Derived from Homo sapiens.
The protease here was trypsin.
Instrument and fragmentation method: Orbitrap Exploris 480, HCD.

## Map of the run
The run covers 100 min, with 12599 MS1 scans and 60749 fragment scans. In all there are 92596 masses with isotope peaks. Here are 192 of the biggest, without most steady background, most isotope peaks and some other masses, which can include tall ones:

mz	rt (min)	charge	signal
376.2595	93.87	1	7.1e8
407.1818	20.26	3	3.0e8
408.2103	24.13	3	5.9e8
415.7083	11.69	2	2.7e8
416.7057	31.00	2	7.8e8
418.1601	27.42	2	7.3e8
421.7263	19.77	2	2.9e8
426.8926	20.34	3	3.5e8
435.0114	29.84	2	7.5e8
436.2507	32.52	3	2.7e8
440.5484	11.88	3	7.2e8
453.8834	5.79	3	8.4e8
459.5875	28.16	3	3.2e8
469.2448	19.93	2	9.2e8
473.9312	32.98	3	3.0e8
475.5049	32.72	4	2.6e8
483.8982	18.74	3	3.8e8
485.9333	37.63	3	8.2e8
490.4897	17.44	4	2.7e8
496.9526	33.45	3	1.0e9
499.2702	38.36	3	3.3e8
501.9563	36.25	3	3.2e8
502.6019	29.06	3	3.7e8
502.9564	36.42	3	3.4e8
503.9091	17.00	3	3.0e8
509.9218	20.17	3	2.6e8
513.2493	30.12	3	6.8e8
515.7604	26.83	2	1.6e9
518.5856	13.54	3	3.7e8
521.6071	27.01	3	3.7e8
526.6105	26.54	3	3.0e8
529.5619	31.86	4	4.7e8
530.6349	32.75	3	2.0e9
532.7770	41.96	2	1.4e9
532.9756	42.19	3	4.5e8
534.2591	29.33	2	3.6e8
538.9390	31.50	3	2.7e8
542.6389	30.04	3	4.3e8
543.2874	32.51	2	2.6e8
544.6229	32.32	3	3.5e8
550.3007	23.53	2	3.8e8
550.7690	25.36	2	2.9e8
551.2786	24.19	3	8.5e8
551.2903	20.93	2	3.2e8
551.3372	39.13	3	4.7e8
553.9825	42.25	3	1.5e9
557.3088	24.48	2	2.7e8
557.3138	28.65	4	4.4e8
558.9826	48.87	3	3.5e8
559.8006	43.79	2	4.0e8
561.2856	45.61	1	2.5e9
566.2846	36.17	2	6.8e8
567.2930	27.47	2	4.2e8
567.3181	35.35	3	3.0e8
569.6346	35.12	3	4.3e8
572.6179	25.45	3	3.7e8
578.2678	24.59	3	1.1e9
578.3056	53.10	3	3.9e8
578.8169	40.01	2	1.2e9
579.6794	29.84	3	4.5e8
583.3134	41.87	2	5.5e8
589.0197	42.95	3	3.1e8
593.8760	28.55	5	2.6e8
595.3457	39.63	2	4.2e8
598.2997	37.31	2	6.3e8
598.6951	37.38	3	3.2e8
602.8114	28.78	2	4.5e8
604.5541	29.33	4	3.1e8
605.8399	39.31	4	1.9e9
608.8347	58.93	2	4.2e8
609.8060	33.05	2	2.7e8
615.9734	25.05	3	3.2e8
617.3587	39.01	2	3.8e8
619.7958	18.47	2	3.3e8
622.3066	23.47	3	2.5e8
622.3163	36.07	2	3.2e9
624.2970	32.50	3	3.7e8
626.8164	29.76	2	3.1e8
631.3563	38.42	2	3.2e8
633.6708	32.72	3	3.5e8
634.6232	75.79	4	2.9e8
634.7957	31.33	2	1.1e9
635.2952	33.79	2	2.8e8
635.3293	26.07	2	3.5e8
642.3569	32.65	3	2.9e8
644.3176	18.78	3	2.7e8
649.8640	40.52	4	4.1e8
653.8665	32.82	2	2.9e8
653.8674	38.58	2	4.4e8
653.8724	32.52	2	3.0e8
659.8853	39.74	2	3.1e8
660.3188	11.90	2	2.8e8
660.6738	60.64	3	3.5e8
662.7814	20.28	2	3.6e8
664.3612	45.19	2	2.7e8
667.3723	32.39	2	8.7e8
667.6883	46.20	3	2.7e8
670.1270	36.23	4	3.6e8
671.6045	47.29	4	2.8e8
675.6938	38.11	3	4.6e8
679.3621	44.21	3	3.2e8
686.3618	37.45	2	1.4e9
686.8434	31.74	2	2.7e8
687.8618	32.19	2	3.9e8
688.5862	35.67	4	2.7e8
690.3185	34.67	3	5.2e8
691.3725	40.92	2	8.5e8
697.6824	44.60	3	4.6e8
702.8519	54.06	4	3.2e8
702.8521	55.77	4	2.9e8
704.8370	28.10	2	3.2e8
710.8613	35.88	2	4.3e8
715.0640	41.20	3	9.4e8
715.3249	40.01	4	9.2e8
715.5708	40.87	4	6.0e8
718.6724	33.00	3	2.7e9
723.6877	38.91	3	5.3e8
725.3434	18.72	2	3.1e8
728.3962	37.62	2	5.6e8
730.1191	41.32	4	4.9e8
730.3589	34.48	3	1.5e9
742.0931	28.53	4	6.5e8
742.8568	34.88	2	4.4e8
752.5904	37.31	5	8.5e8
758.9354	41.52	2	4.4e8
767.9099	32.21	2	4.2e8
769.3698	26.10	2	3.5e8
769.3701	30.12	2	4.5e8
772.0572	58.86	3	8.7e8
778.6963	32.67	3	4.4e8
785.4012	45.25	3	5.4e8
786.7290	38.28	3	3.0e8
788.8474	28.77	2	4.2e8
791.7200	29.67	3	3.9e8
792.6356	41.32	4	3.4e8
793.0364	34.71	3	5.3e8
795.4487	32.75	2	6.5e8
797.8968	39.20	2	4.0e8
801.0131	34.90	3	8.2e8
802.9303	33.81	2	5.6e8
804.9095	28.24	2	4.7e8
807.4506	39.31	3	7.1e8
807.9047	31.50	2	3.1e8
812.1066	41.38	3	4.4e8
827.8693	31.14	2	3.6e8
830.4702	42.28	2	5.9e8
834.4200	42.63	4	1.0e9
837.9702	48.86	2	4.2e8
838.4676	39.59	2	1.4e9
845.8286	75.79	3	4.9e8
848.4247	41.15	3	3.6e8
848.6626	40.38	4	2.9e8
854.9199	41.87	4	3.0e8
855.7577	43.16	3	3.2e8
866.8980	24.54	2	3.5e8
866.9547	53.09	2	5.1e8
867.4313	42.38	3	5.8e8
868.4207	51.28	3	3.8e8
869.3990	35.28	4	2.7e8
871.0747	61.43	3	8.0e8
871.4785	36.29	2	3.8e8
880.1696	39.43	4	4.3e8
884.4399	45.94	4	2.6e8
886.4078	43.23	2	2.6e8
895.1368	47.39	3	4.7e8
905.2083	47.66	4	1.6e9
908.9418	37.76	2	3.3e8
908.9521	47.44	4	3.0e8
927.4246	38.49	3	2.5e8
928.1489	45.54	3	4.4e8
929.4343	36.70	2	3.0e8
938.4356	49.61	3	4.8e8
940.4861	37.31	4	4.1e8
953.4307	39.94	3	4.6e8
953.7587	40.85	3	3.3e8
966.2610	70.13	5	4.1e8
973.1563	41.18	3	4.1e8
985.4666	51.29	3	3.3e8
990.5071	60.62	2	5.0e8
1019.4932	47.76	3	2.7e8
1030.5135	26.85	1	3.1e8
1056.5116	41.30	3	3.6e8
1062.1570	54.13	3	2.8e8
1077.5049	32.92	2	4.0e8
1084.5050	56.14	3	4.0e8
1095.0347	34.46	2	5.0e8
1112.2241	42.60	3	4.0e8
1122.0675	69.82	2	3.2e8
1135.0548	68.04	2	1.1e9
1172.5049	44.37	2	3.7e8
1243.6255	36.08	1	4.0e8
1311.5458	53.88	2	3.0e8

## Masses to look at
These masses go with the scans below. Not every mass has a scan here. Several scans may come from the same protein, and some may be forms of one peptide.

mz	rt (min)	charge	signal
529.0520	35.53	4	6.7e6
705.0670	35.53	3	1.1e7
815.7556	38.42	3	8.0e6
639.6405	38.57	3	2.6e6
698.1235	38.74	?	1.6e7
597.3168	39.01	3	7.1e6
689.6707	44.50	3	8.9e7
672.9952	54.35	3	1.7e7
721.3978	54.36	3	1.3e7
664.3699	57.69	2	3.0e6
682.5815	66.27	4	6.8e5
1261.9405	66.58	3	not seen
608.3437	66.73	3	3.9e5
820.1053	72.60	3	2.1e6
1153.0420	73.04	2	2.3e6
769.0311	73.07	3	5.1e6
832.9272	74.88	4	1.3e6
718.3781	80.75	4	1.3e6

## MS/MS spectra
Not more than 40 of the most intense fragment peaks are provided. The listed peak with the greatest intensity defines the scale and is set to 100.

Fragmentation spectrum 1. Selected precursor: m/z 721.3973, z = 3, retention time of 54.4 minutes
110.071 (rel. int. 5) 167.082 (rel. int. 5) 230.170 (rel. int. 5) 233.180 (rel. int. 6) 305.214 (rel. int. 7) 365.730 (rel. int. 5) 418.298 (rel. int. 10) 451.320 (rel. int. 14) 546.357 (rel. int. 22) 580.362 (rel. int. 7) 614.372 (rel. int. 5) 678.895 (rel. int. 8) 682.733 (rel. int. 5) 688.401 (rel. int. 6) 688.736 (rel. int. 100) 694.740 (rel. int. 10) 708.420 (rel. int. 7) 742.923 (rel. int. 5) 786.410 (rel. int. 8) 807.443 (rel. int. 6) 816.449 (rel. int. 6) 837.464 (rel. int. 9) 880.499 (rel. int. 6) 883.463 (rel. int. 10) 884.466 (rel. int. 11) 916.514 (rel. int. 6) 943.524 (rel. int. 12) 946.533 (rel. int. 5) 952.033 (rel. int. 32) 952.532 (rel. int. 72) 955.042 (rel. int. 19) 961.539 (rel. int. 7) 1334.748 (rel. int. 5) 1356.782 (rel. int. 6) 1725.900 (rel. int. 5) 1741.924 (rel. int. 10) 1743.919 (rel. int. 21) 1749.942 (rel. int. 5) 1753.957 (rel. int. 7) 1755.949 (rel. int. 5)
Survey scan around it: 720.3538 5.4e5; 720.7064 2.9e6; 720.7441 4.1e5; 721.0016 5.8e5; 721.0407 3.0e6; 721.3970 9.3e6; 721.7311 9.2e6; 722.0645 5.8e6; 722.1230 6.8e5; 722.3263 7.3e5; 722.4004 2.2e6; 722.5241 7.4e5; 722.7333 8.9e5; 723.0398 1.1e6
Ions assigned: 451.320 = y1 +K[TMTpro], 580.362 = y2 +E, 708.420 = y3 +Q, 837.464 = y4 +E, 1334.748 = y9, 365.730 = b4-H3PO4 2+, 614.372 = b9-H3PO4 2+, 1356.782 = b10-H3PO4, 678.895 = b10-H3PO4 2+, 742.923 = b11-H3PO4 2+, 807.443 = b12-H3PO4 2+, 688.736 = precursor-H3PO4 3+, 305.214 = tag ion
Top hit: [TMTpro]-S[Phospho]LSRPSSLIEQEK[TMTpro] (0.60); alternatively [TMTpro]-SLS[Phospho]RPSSLIEQEK[TMTpro] (0.30)

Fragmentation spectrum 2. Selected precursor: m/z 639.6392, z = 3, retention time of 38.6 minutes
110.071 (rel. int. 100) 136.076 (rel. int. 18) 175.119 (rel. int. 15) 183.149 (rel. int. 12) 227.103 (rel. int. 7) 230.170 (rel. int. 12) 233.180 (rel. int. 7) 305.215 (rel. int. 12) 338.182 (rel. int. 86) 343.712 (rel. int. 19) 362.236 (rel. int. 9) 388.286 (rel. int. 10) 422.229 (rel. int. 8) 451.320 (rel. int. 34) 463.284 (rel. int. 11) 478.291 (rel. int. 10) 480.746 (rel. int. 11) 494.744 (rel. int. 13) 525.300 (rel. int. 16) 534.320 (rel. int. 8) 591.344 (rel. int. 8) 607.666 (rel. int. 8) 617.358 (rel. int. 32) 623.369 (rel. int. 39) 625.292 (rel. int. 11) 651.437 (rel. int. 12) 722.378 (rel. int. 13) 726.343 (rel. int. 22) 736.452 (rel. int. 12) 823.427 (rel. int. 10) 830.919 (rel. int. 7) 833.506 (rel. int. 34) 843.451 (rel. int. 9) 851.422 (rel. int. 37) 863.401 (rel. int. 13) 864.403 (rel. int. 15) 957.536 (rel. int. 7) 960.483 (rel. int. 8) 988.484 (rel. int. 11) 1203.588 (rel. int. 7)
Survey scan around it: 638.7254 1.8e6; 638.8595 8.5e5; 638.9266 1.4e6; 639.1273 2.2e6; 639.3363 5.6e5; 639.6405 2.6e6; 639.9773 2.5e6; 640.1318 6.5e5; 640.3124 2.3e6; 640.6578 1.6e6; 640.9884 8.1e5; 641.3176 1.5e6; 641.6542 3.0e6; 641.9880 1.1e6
Ions assigned: 175.119 = y1 +R, 338.182 = y2 +Y, 625.292 = y5 +ATD, 726.343 = y6 +T, 863.401 = y7 +H, 362.236 = b1 +[TMTpro]-G, 463.284 = b2 +T, 534.320 = b3 +A, 617.358 = b4-H3PO4, 843.451 = b6-H3PO4, 227.103 = internal PE, 110.071 = Imm-H, 136.076 = Imm-Y, 305.215 = tag ion
Top hit: [TMTpro]-GTAT[Phospho]PELHTATDYR (0.99)

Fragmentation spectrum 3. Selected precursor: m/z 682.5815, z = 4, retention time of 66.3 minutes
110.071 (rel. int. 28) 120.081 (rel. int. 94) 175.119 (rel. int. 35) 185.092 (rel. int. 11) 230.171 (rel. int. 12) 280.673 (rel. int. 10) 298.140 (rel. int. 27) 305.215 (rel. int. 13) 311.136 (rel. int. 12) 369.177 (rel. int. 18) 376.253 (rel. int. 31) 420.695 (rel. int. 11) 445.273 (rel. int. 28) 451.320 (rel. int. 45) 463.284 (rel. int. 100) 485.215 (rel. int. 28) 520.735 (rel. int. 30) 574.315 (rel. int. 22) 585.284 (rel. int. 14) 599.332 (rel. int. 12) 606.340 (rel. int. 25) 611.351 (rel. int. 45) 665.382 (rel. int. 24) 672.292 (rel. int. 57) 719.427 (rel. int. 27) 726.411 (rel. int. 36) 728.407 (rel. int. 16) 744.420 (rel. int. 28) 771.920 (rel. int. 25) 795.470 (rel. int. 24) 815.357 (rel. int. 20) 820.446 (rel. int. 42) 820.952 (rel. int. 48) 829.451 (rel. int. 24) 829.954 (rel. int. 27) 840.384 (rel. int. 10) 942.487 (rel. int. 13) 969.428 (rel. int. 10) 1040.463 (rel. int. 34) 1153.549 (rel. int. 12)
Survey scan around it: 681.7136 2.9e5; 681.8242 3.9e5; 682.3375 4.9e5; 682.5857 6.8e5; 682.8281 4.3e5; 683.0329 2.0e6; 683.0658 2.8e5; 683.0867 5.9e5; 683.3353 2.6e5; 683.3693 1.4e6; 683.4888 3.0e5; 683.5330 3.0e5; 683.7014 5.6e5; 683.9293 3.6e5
Ions assigned: 175.119 = y1 +R, 585.284 = y9 2+, 815.357 = y13 2+, 606.340 = b3 +[TMTpro]-VDS, 719.427 = b4 +L, 110.071 = Imm-H, 305.215 = tag ion
Top hit: [TMTpro]-VDSLVS[Phospho]LSEEDLESDQREHR (0.85)

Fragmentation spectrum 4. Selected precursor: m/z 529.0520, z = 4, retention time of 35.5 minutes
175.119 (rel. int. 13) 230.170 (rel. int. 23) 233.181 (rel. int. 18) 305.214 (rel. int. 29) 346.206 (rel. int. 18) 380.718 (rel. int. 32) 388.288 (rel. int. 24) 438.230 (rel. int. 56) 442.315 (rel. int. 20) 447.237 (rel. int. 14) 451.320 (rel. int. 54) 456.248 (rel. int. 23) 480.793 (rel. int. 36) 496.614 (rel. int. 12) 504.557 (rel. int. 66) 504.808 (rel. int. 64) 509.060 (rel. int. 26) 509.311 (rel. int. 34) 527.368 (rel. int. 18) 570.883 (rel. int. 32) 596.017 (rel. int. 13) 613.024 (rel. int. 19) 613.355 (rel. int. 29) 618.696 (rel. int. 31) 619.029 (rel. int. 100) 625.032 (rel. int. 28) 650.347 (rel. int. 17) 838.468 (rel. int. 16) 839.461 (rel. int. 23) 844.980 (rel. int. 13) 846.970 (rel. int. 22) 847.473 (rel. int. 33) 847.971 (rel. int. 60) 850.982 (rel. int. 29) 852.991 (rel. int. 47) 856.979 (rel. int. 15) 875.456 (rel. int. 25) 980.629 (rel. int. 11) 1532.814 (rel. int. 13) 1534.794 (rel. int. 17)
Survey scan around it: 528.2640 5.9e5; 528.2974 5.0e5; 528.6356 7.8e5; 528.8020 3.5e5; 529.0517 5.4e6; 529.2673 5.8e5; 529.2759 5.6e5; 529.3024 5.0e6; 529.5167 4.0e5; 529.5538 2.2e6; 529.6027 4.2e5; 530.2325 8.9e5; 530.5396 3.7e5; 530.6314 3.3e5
Ions assigned: 451.320 = y1 +K[TMTpro], 442.315 = y2 2+ +K[TMTpro], 527.368 = y4 2+ +GL, 570.883 = y5 2+ +S, 346.206 = b3 2+ +[TMTpro]-RTE, 1534.794 = y8-NH3, 380.718 = b4-H3PO4 2+, 875.456 = b5-H3PO4, 438.230 = b5-H3PO4 2+, 504.557 = precursor-H3PO4 4+, 305.214 = tag ion, 504.808 = precursor-H3PO4 4+ 13C
Top hit: [TMTpro]-RTES[Phospho]DSGLK[TMTpro]K[TMTpro] (0.95)

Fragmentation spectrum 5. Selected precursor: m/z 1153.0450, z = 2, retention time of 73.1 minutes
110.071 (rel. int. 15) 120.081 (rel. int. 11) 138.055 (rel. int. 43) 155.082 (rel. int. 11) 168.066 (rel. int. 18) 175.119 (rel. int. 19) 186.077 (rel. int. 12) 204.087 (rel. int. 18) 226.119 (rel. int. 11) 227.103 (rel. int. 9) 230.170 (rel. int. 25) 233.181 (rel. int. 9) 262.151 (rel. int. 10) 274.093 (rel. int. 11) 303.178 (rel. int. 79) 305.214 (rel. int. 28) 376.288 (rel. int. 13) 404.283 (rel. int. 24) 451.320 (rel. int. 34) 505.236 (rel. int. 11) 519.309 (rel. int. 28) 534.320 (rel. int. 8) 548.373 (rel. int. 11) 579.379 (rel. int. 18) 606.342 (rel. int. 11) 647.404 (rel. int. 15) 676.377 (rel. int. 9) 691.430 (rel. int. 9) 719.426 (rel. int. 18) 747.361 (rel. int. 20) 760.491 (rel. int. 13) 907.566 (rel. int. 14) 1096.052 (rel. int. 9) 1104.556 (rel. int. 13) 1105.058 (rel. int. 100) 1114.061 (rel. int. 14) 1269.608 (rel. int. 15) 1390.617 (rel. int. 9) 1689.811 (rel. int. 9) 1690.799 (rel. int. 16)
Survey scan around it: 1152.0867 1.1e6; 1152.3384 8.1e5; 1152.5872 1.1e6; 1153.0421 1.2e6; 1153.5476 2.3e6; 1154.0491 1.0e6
Against scan 3, the neutral mass is about 422.22 Da lighter. The peaks in common include scan 3's b3, b4 and y1.
Ions assigned: 175.119 = y1 +R, 303.178 = y2 +Q, 505.236 = y4 +SD, 747.361 = y6 +LE, 404.283 = b1 +[TMTpro]-V, 519.309 = b2 +D, 606.342 = b3 +S, 719.426 = b4 +L, 376.288 = a1, 691.430 = a4, 305.214 = tag ion
Top hit: [TMTpro]-VDSLVS[Phospho]LSEEDLESDQR (0.70); alternatively [TMTpro]-VDSLVSLS[Phospho]EEDLESDQR (0.30)

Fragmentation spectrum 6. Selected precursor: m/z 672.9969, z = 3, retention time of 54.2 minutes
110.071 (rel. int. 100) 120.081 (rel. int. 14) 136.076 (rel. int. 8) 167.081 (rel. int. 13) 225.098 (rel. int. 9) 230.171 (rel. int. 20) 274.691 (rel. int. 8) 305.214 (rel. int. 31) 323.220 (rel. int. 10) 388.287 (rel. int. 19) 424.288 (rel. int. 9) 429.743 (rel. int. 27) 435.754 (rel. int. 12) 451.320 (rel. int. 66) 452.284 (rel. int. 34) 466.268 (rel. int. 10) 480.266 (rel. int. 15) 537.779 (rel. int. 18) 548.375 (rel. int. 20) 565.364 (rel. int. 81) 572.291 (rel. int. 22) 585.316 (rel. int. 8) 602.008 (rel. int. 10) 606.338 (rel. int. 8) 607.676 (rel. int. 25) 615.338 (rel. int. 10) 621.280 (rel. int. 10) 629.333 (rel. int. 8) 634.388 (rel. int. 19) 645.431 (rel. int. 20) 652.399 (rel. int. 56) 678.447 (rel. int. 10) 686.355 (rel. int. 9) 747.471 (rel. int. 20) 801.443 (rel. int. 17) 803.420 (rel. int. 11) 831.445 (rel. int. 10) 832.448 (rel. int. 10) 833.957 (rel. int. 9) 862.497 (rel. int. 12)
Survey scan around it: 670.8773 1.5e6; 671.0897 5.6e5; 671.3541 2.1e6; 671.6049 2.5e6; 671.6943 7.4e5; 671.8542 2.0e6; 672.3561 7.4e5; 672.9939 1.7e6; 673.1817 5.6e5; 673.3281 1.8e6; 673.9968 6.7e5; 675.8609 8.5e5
Ions assigned: 451.320 = y1 +K[TMTpro], 678.447 = y3 +LN, 452.284 = b1 +[TMTpro]-F, 565.364 = b2 +L, 652.399 = b3 +S, 747.471 = y4-H3PO4, 862.497 = y5-H3PO4, 634.388 = b3-H2O, 429.743 = b5-H3PO4 2+, 480.266 = b6-H3PO4 2+, 537.779 = b7-H3PO4 2+, 621.280 = b8-H3PO4 2+, 424.288 = a1, 225.098 = internal SH, 110.071 = Imm-H, 120.081 = Imm-F, 305.214 = tag ion
Top hit: [TMTpro]-FLSHS[Phospho]TDS[Phospho]LNK[TMTpro] (0.85); alternatively [TMTpro]-FLS[Phospho]HSTDS[Phospho]LNK[TMTpro] (0.05)

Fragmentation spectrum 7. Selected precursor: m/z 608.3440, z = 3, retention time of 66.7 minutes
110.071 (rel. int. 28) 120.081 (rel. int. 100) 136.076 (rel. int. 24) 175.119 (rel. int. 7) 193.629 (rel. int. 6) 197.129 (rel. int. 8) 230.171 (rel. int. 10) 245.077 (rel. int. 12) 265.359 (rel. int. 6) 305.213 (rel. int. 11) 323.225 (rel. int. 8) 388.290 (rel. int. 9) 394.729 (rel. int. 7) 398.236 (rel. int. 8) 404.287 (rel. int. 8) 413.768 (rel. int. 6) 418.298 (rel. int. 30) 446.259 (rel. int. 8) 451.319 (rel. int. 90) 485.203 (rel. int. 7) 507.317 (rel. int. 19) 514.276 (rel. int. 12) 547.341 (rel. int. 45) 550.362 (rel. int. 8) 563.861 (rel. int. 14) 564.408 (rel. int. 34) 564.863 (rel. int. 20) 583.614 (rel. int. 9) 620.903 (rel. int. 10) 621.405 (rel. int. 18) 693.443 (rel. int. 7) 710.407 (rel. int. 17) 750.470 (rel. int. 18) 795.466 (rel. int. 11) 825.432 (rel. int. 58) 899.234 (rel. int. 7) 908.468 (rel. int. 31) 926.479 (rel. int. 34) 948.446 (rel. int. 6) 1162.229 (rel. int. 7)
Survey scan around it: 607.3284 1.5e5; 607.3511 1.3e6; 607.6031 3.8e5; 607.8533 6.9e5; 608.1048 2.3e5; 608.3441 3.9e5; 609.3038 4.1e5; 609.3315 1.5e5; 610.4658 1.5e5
Ions assigned: 451.319 = y1 +K[TMTpro], 564.408 = y2 +L, 693.443 = y3 +E, 750.470 = y4 +G, 418.298 = b1 +[TMTpro]-I, 547.341 = b2 +E, 710.407 = b3 +Y, 825.432 = b4 +D, 926.479 = b5 +T, 908.468 = b5-H2O, 120.081 = Imm-F, 136.076 = Imm-Y, 305.213 = tag ion
Top hit: [TMTpro]-IEYDTFGELK[TMTpro] (0.99)

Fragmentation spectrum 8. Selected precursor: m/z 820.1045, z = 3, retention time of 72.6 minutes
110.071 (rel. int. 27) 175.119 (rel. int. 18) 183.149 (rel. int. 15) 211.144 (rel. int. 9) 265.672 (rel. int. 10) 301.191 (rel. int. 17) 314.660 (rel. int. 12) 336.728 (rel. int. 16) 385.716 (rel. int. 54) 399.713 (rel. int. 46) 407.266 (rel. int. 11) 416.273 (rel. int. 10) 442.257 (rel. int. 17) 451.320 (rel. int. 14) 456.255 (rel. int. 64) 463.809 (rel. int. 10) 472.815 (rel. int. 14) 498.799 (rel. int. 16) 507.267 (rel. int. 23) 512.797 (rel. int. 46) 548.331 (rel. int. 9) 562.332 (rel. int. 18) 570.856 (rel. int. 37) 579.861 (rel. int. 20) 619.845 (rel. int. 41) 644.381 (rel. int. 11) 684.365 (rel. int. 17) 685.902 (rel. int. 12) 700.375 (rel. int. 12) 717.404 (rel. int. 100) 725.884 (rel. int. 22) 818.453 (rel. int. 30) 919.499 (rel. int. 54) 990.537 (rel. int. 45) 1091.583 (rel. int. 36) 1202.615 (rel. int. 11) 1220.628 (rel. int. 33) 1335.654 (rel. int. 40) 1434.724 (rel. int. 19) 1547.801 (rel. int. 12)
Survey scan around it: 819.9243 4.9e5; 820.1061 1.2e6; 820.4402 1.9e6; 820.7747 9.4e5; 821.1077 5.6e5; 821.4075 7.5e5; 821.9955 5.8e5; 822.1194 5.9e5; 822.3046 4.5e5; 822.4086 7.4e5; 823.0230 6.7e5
Ions assigned: 175.119 = y1 +R, 507.267 = y4 +FAN, 717.404 = y6 +PI, 818.453 = y7 +T, 919.499 = y8 +T, 990.537 = y9 +A, 1091.583 = y10 +T, 1220.628 = y11 +E, 1335.654 = y12 +D, 1434.724 = y13 +V, 1547.801 = y14 +L, 314.660 = b2 2+ +[TMTpro]-RS[Phospho], 399.713 = b4 2+ +AV, 456.255 = b5 2+ +L, 512.797 = b6 2+ +L, 562.332 = b7 2+ +V, 619.845 = b8 2+ +D, 684.365 = b9 2+ +E, 700.375 = y6-NH3, 1202.615 = y11-H2O, 265.672 = b2-H3PO4 2+, 301.191 = b3-H3PO4 2+, 407.266 = b5-H3PO4 2+, 463.809 = b6-H3PO4 2+, 570.856 = b8-H3PO4 2+, 685.902 = b10-H3PO4 2+, 725.884 = b10-H2O 2+, 183.149 = internal PI-CO, 211.144 = internal PI
Top hit: [TMTpro]-RS[Phospho]AVLLVDETATTPIFANR (0.99)

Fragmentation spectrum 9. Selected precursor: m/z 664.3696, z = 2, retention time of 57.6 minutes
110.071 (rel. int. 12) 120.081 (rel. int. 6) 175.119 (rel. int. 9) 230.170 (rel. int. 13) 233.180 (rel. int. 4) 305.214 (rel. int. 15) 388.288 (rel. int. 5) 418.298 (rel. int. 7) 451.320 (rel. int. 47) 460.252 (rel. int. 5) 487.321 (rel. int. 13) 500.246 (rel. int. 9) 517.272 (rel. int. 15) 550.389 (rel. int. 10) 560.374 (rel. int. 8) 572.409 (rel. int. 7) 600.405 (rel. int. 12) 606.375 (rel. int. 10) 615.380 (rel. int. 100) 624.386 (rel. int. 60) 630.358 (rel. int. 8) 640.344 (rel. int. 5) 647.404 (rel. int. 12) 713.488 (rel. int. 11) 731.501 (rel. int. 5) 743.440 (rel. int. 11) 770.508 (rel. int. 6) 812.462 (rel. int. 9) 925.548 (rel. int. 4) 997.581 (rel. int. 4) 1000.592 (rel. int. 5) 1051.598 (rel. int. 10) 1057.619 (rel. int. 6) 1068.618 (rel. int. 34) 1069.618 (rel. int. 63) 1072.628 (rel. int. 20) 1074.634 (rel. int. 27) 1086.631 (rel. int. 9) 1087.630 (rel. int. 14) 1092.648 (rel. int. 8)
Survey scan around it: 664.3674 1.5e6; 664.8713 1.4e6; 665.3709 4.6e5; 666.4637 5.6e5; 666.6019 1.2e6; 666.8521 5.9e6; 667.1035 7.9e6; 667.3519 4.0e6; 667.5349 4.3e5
Ions assigned: 175.119 = y1 +R, 460.252 = y4 +PTS, 517.272 = y5 +G, 630.358 = y6 +I, 743.440 = y7 +I, 418.298 = b1 +[TMTpro]-L, 500.246 = y5-NH3, 812.462 = y8-H3PO4, 487.321 = b2-H3PO4, 600.405 = b3-H3PO4, 713.488 = b4-H3PO4, 770.508 = b5-H3PO4, 615.380 = precursor-H3PO4 2+, 305.214 = tag ion
Top hit: [TMTpro]-LS[Phospho]IIGPTSR (0.99)

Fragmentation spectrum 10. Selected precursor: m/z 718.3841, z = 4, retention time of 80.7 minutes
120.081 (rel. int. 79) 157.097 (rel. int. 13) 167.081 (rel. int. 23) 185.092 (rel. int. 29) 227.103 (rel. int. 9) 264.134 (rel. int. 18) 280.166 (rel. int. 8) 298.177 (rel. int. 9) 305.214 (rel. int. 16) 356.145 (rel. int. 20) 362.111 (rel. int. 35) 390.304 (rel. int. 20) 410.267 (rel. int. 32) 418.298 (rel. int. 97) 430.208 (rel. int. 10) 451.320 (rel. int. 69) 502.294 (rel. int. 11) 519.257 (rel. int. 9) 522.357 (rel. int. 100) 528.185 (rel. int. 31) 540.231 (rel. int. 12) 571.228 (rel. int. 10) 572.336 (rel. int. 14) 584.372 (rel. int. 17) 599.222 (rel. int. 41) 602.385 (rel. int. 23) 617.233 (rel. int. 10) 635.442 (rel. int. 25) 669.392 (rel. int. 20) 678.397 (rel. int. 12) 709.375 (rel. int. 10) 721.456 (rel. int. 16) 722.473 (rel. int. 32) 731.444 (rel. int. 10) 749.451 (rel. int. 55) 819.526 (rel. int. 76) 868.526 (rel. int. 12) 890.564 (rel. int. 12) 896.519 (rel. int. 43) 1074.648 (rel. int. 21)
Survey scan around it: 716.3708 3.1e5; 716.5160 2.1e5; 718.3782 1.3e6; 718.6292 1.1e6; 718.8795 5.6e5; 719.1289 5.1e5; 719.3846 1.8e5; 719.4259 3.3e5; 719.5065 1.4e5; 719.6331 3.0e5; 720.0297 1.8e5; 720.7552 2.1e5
Ions assigned: 451.320 = y1 +K[TMTpro], 522.357 = y2 +A, 635.442 = y3 +I, 722.473 = y4 +S, 819.526 = y5 +P, 410.267 = y5 2+, 890.564 = y6 +A, 1074.648 = y8 +PS, 678.397 = y11 2+ +PPS, 418.298 = b1 +[TMTpro]-I, 602.385 = b3 +PS, 749.451 = b4 +F, 896.519 = b5 +F, 572.336 = y9-H2O 2+, 669.392 = y11-H2O 2+, 584.372 = b3-H2O, 731.444 = b4-H2O, 390.304 = a1, 721.456 = a4, 868.526 = a5, 157.097 = internal PS-CO, 167.081 = internal PS-H2O, 185.092 = internal PS, 227.103 = internal PE, 280.166 = internal PSI-H2O, 298.177 = internal PSI, 356.145 = internal PEE, 362.111 = internal PS[Phospho]P, 120.081 = Imm-F, 305.214 = tag ion
Top hit: [TMTpro]-IPSFFPS[Phospho]PEEPPSPSAPSIAK[TMTpro] (0.50); alternatively [TMTpro]-IPSFFPSPEEPPS[Phospho]PSAPSIAK[TMTpro] (0.40)

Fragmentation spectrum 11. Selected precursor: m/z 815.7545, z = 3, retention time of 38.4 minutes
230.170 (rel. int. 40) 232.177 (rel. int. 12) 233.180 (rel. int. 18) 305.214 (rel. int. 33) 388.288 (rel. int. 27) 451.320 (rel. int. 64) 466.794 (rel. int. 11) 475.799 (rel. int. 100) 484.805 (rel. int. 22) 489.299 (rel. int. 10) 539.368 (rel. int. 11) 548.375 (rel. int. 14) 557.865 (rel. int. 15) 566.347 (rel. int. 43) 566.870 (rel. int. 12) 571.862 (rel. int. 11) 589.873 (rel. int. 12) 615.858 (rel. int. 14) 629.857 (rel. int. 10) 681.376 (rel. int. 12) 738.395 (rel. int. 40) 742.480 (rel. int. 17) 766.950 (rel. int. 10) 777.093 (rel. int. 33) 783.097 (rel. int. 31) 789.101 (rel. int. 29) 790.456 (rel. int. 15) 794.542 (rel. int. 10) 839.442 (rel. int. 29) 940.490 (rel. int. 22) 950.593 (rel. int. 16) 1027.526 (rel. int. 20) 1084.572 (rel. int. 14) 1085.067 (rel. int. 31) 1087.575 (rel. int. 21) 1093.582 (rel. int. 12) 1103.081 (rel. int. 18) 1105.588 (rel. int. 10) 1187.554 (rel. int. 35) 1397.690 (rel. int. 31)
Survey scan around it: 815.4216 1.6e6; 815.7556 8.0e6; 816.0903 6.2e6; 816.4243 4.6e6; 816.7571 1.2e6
Ions assigned: 451.320 = y1 +K[TMTpro], 566.347 = y2 +D, 681.376 = y3 +D, 738.395 = y4 +G, 839.442 = y5 +T, 940.490 = y6 +T, 1027.526 = y7 +S, 1187.554 = y8 +C[Carbamidomethyl], 1397.690 = y10 +PI, 794.542 = b2 +[TMTpro]-GK[TMTpro], 629.857 = b6 2+, 950.593 = b4-H3PO4, 475.799 = b4-H3PO4 2+, 783.097 = precursor-H3PO4 3+, 305.214 = tag ion
Top hit: [TMTpro]-GK[TMTpro]SS[Phospho]PIC[Carbamidomethyl]STTGDDK[TMTpro] (0.90); alternatively [TMTpro]-GK[TMTpro]S[Phospho]SPIC[Carbamidomethyl]STTGDDK[TMTpro] (0.10)

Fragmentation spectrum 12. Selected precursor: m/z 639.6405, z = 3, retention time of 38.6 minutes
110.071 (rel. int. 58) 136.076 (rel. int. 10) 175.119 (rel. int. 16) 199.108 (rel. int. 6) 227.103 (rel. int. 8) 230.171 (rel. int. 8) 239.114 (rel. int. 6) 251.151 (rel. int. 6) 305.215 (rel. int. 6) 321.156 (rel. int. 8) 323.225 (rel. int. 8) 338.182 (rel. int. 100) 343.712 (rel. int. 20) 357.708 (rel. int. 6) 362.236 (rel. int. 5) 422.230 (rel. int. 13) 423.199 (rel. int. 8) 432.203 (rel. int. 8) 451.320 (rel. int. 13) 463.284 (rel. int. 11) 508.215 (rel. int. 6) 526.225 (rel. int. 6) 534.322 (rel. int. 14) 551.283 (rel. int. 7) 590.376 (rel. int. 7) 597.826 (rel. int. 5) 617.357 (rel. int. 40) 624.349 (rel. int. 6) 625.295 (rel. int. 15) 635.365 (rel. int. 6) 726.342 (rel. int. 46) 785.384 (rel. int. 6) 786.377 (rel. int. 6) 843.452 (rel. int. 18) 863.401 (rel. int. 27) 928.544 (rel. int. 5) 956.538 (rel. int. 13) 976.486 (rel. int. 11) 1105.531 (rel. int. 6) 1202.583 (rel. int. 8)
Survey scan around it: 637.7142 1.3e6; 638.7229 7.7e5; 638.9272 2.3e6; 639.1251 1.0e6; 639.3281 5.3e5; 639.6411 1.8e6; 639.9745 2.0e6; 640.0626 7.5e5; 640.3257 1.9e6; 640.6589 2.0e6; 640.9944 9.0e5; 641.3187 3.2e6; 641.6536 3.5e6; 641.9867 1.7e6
Same precursor as scan 2 and at about the same time. The peaks in common include that scan's b1, b2, b3, y1, y2, y5, y6 and y7.
Ions assigned: 175.119 = y1 +R, 338.182 = y2 +Y, 625.295 = y5 +ATD, 726.342 = y6 +T, 863.401 = y7 +H, 432.203 = y7 2+, 976.486 = y8 +L, 1105.531 = y9 +E, 1202.583 = y10 +P, 362.236 = b1 +[TMTpro]-G, 463.284 = b2 +T, 534.322 = b3 +A, 321.156 = y2-NH3, 423.199 = y7-H2O 2+, 617.357 = b4-H3PO4, 843.452 = b6-H3PO4, 956.538 = b7-H3PO4, 597.826 = b9-H3PO4 2+, 199.108 = internal PE-CO, 227.103 = internal PE, 239.114 = internal HT, 251.151 = internal LH, 110.071 = Imm-H, 136.076 = Imm-Y, 305.215 = tag ion
Top hit: [TMTpro]-GTAT[Phospho]PELHTATDYR (0.99)

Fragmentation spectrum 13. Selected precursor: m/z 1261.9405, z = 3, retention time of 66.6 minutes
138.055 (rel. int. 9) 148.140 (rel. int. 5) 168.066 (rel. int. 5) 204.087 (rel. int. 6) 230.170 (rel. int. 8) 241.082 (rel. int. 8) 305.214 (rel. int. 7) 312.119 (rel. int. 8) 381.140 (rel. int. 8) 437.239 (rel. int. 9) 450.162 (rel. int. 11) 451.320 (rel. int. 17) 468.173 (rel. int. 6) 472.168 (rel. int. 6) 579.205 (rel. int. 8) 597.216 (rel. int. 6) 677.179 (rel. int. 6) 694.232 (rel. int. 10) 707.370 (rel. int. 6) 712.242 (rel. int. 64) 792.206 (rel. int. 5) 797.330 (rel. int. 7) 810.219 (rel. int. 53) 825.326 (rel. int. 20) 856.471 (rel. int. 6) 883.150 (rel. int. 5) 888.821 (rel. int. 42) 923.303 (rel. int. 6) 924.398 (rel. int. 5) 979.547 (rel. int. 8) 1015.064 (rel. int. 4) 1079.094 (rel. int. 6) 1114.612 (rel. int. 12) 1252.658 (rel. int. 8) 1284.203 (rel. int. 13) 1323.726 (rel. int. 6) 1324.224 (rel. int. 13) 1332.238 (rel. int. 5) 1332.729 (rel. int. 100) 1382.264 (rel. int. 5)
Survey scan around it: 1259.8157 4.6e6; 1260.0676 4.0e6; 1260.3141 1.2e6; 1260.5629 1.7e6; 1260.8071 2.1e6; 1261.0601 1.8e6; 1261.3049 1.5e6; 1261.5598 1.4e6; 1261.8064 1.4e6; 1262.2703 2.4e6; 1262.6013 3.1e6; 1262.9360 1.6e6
Ions assigned: 451.320 = y1 +K[TMTpro], 979.547 = y11 2+, 1015.064 = y12 2+ +A, 1079.094 = y14 2+ +GA, 1114.612 = y15 2+ +A, 1284.203 = y18 2+ +PLE, 1332.729 = y19 2+ +P, 1382.264 = y20 2+ +V, 1323.726 = y19-H2O 2+, 1324.224 = y19-NH3 2+, 241.082 = b2-H3PO4, 312.119 = b3-H3PO4, 810.219 = b7-H3PO4, 923.303 = b8-H3PO4, 437.239 = internal PPLE, 305.214 = tag ion
Top hit: [Acetyl]-S[Phospho]EAS[Phospho]SEDLVPPLEAGAAPYREEEEAAK[TMTpro]K[TMTpro] (0.45); alternatively [Acetyl]-S[Phospho]EASS[Phospho]EDLVPPLEAGAAPYREEEEAAK[TMTpro]K[TMTpro] (0.40)

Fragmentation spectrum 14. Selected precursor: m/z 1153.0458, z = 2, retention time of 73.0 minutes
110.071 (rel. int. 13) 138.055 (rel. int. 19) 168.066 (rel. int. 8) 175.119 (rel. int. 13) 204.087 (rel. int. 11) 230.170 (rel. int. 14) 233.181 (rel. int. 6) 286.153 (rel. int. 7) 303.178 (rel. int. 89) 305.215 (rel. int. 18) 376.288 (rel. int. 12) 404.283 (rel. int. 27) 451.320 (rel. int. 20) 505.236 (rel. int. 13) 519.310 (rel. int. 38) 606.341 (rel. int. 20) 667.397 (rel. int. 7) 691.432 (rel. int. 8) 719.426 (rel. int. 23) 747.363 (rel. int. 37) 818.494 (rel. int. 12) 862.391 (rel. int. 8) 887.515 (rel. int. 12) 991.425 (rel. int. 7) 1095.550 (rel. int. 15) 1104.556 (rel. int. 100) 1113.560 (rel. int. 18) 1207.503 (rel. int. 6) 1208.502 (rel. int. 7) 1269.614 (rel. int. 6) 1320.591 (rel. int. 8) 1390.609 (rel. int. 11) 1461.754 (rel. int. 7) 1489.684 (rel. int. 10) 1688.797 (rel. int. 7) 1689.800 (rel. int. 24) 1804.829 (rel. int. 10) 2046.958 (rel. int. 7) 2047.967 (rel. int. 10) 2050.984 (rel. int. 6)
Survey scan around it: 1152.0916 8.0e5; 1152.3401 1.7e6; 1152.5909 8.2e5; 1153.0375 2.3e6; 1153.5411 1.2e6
Against scan 3, this peptide measures about 422.22 Da lighter. Recurring here: scan 3's b3, b4 and y1.
Ions assigned: 175.119 = y1 +R, 303.178 = y2 +Q, 505.236 = y4 +SD, 747.363 = y6 +LE, 862.391 = y7 +D, 991.425 = y8 +E, 1207.503 = y10 +SE, 1320.591 = y11 +L, 404.283 = b1 +[TMTpro]-V, 519.310 = b2 +D, 606.341 = b3 +S, 719.426 = b4 +L, 818.494 = b5 +V, 286.153 = y2-NH3, 1688.797 = y15-H3PO4, 887.515 = b6-H3PO4, 376.288 = a1, 691.432 = a4, 305.215 = tag ion, 1208.502 = y10 13C
Top hit: [TMTpro]-VDSLVS[Phospho]LSEEDLESDQR (0.99)

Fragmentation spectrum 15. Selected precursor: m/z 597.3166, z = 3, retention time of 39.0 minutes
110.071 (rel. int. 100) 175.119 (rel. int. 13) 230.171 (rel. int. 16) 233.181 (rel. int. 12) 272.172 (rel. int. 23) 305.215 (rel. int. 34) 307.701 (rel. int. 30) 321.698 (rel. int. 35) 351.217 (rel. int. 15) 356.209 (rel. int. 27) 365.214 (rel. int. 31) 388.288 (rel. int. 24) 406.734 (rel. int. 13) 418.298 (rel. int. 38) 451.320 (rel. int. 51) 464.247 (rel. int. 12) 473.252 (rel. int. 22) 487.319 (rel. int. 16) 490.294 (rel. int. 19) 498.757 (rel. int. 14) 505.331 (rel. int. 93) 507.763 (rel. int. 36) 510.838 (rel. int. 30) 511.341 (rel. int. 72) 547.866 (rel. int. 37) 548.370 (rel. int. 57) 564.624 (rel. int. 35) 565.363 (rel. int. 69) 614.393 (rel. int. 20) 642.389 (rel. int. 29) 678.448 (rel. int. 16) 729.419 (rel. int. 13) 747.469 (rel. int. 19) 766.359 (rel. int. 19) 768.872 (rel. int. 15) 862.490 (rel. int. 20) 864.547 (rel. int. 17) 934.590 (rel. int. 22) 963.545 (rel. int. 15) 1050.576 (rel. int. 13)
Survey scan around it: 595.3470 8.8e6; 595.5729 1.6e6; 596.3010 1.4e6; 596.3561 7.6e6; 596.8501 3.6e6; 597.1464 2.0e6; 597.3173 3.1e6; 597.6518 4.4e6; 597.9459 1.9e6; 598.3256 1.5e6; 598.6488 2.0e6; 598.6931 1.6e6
Ions assigned: 451.320 = y1 +K[TMTpro], 565.363 = y2 +N, 678.448 = y3 +L, 418.298 = b1 +[TMTpro]-L, 505.331 = b2 +S, 642.389 = b3 +H, 321.698 = b3 2+, 729.419 = b4 +S, 365.214 = b4 2+, 473.252 = b6 2+ +TD, 747.469 = y4-H3PO4, 862.490 = y5-H3PO4, 963.545 = y6-H3PO4, 1050.576 = y7-H3PO4, 487.319 = b2-H2O, 356.209 = b4-H2O 2+, 406.734 = b5-H2O 2+, 464.247 = b6-H2O 2+, 507.763 = b7-H3PO4 2+, 614.393 = a3, 110.071 = Imm-H, 305.215 = tag ion
Top hit: [TMTpro]-LSHSTDS[Phospho]LNK[TMTpro] (0.90); alternatively [TMTpro]-LSHST[Phospho]DSLNK[TMTpro] (0.10)

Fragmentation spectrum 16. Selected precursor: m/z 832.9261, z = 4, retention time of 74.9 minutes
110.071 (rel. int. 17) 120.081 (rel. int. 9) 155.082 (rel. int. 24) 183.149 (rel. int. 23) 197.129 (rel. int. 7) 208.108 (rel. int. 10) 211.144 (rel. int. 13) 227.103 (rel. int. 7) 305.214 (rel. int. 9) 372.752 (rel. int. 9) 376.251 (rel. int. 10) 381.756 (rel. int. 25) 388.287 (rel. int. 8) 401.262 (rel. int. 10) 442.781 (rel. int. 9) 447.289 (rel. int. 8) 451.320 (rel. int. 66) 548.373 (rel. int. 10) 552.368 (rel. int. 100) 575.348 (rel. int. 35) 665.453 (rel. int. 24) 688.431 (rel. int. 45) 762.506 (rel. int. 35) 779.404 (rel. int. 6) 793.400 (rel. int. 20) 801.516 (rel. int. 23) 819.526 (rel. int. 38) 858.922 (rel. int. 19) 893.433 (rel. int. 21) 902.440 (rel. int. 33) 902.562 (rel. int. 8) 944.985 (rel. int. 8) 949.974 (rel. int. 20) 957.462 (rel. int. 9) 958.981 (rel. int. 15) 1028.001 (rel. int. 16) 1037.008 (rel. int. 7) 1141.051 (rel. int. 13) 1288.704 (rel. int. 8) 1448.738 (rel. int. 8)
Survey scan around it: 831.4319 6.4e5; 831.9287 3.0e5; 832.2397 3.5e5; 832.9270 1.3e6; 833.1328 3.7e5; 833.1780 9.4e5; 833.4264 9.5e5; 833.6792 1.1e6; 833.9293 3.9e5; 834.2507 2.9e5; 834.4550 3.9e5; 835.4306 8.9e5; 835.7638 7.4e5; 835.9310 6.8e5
Ions assigned: 451.320 = y1 +K[TMTpro], 552.368 = y2 +T, 665.453 = y3 +L, 762.506 = y4 +P, 381.756 = y4 2+, 819.526 = y5 +G, 376.251 = b1 +[TMTpro]-A, 447.289 = b2 +A, 575.348 = b4 +GA, 688.431 = b5 +L, 801.516 = b6 +L, 902.562 = b7 +T, 1288.704 = b11, 1448.738 = b12 +C[Carbamidomethyl], 793.400 = b13 2+ +H, 858.922 = b14 2+ +M, 902.440 = b15 2+ +S, 958.981 = b16 2+ +L, 372.752 = y4-H2O 2+, 401.262 = y5-H2O 2+, 893.433 = b15-H2O 2+, 949.974 = b16-H2O 2+, 1037.008 = b18-H3PO4 2+, 155.082 = internal GP, 183.149 = internal PL-CO, 211.144 = internal PL, 227.103 = internal PE, 110.071 = Imm-H, 305.214 = tag ion
Top hit: [TMTpro]-AAGALLTEGEAC[Carbamidomethyl]HMSLSS[Phospho]PELGPLTK[TMTpro] (0.75); alternatively [TMTpro]-AAGALLTEGEAC[Carbamidomethyl]HMSLS[Phospho]SPELGPLTK[TMTpro] (0.15); alternatively [TMTpro]-AAGALLTEGEAC[Carbamidomethyl]HMS[Phospho]LSSPELGPLTK[TMTpro] (0.10)

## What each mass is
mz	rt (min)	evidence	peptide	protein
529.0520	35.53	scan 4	[TMTpro]-RTES[Phospho]DSGLK[TMTpro]K[TMTpro]	AKAP13
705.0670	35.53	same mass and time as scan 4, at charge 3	[TMTpro]-RTES[Phospho]DSGLK[TMTpro]K[TMTpro]	AKAP13
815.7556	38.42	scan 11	[TMTpro]-GK[TMTpro]SS[Phospho]PIC[Carbamidomethyl]STTGDDK[TMTpro] (site uncertain)	AKAP13
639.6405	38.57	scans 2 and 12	[TMTpro]-GTAT[Phospho]PELHTATDYR	AKAP13
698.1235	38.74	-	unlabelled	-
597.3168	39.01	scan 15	[TMTpro]-LSHSTDS[Phospho]LNK[TMTpro] (site uncertain)	AKAP13
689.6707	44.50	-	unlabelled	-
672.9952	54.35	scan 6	[TMTpro]-FLSHS[Phospho]TDS[Phospho]LNK[TMTpro] (site uncertain)	AKAP13
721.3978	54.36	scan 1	[TMTpro]-S[Phospho]LSRPSSLIEQEK[TMTpro] (site uncertain)	AKAP13
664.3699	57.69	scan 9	[TMTpro]-LS[Phospho]IIGPTSR	MAP3K2
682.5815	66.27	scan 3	[TMTpro]-VDSLVS[Phospho]LSEEDLESDQREHR	AKAP13
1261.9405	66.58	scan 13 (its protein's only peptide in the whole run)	[Acetyl]-S[Phospho]EAS[Phospho]SEDLVPPLEAGAAPYREEEEAAK[TMTpro]K[TMTpro] (site uncertain)	TNFAIP2 (rests on one peptide)
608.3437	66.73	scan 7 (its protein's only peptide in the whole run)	[TMTpro]-IEYDTFGELK[TMTpro]	FH (rests on one peptide)
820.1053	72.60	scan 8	[TMTpro]-RS[Phospho]AVLLVDETATTPIFANR	AKAP13
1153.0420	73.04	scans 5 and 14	[TMTpro]-VDSLVS[Phospho]LSEEDLESDQR	AKAP13
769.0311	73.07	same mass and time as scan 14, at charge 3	[TMTpro]-VDSLVS[Phospho]LSEEDLESDQR	AKAP13
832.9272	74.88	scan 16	[TMTpro]-AAGALLTEGEAC[Carbamidomethyl]HMSLSS[Phospho]PELGPLTK[TMTpro] (site uncertain)	AKAP13
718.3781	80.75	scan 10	[TMTpro]-IPSFFPS[Phospho]PEEPPSPSAPSIAK[TMTpro] (site uncertain)	AKAP13

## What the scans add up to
- Scans 1, 2, 3, 4, 5, 6, 8, 10, 11, 12, 14, 15 and 16: 11 peptides of A-kinase anchor protein 13 (AKAP13, Q12802). These scans cover residues 647-660, 812-825, 1265-1290, 1640-1659, 1875-1893, 1925-1935, 2495-2504, 2561-2573 and 2697-2717 of its 2813 residues.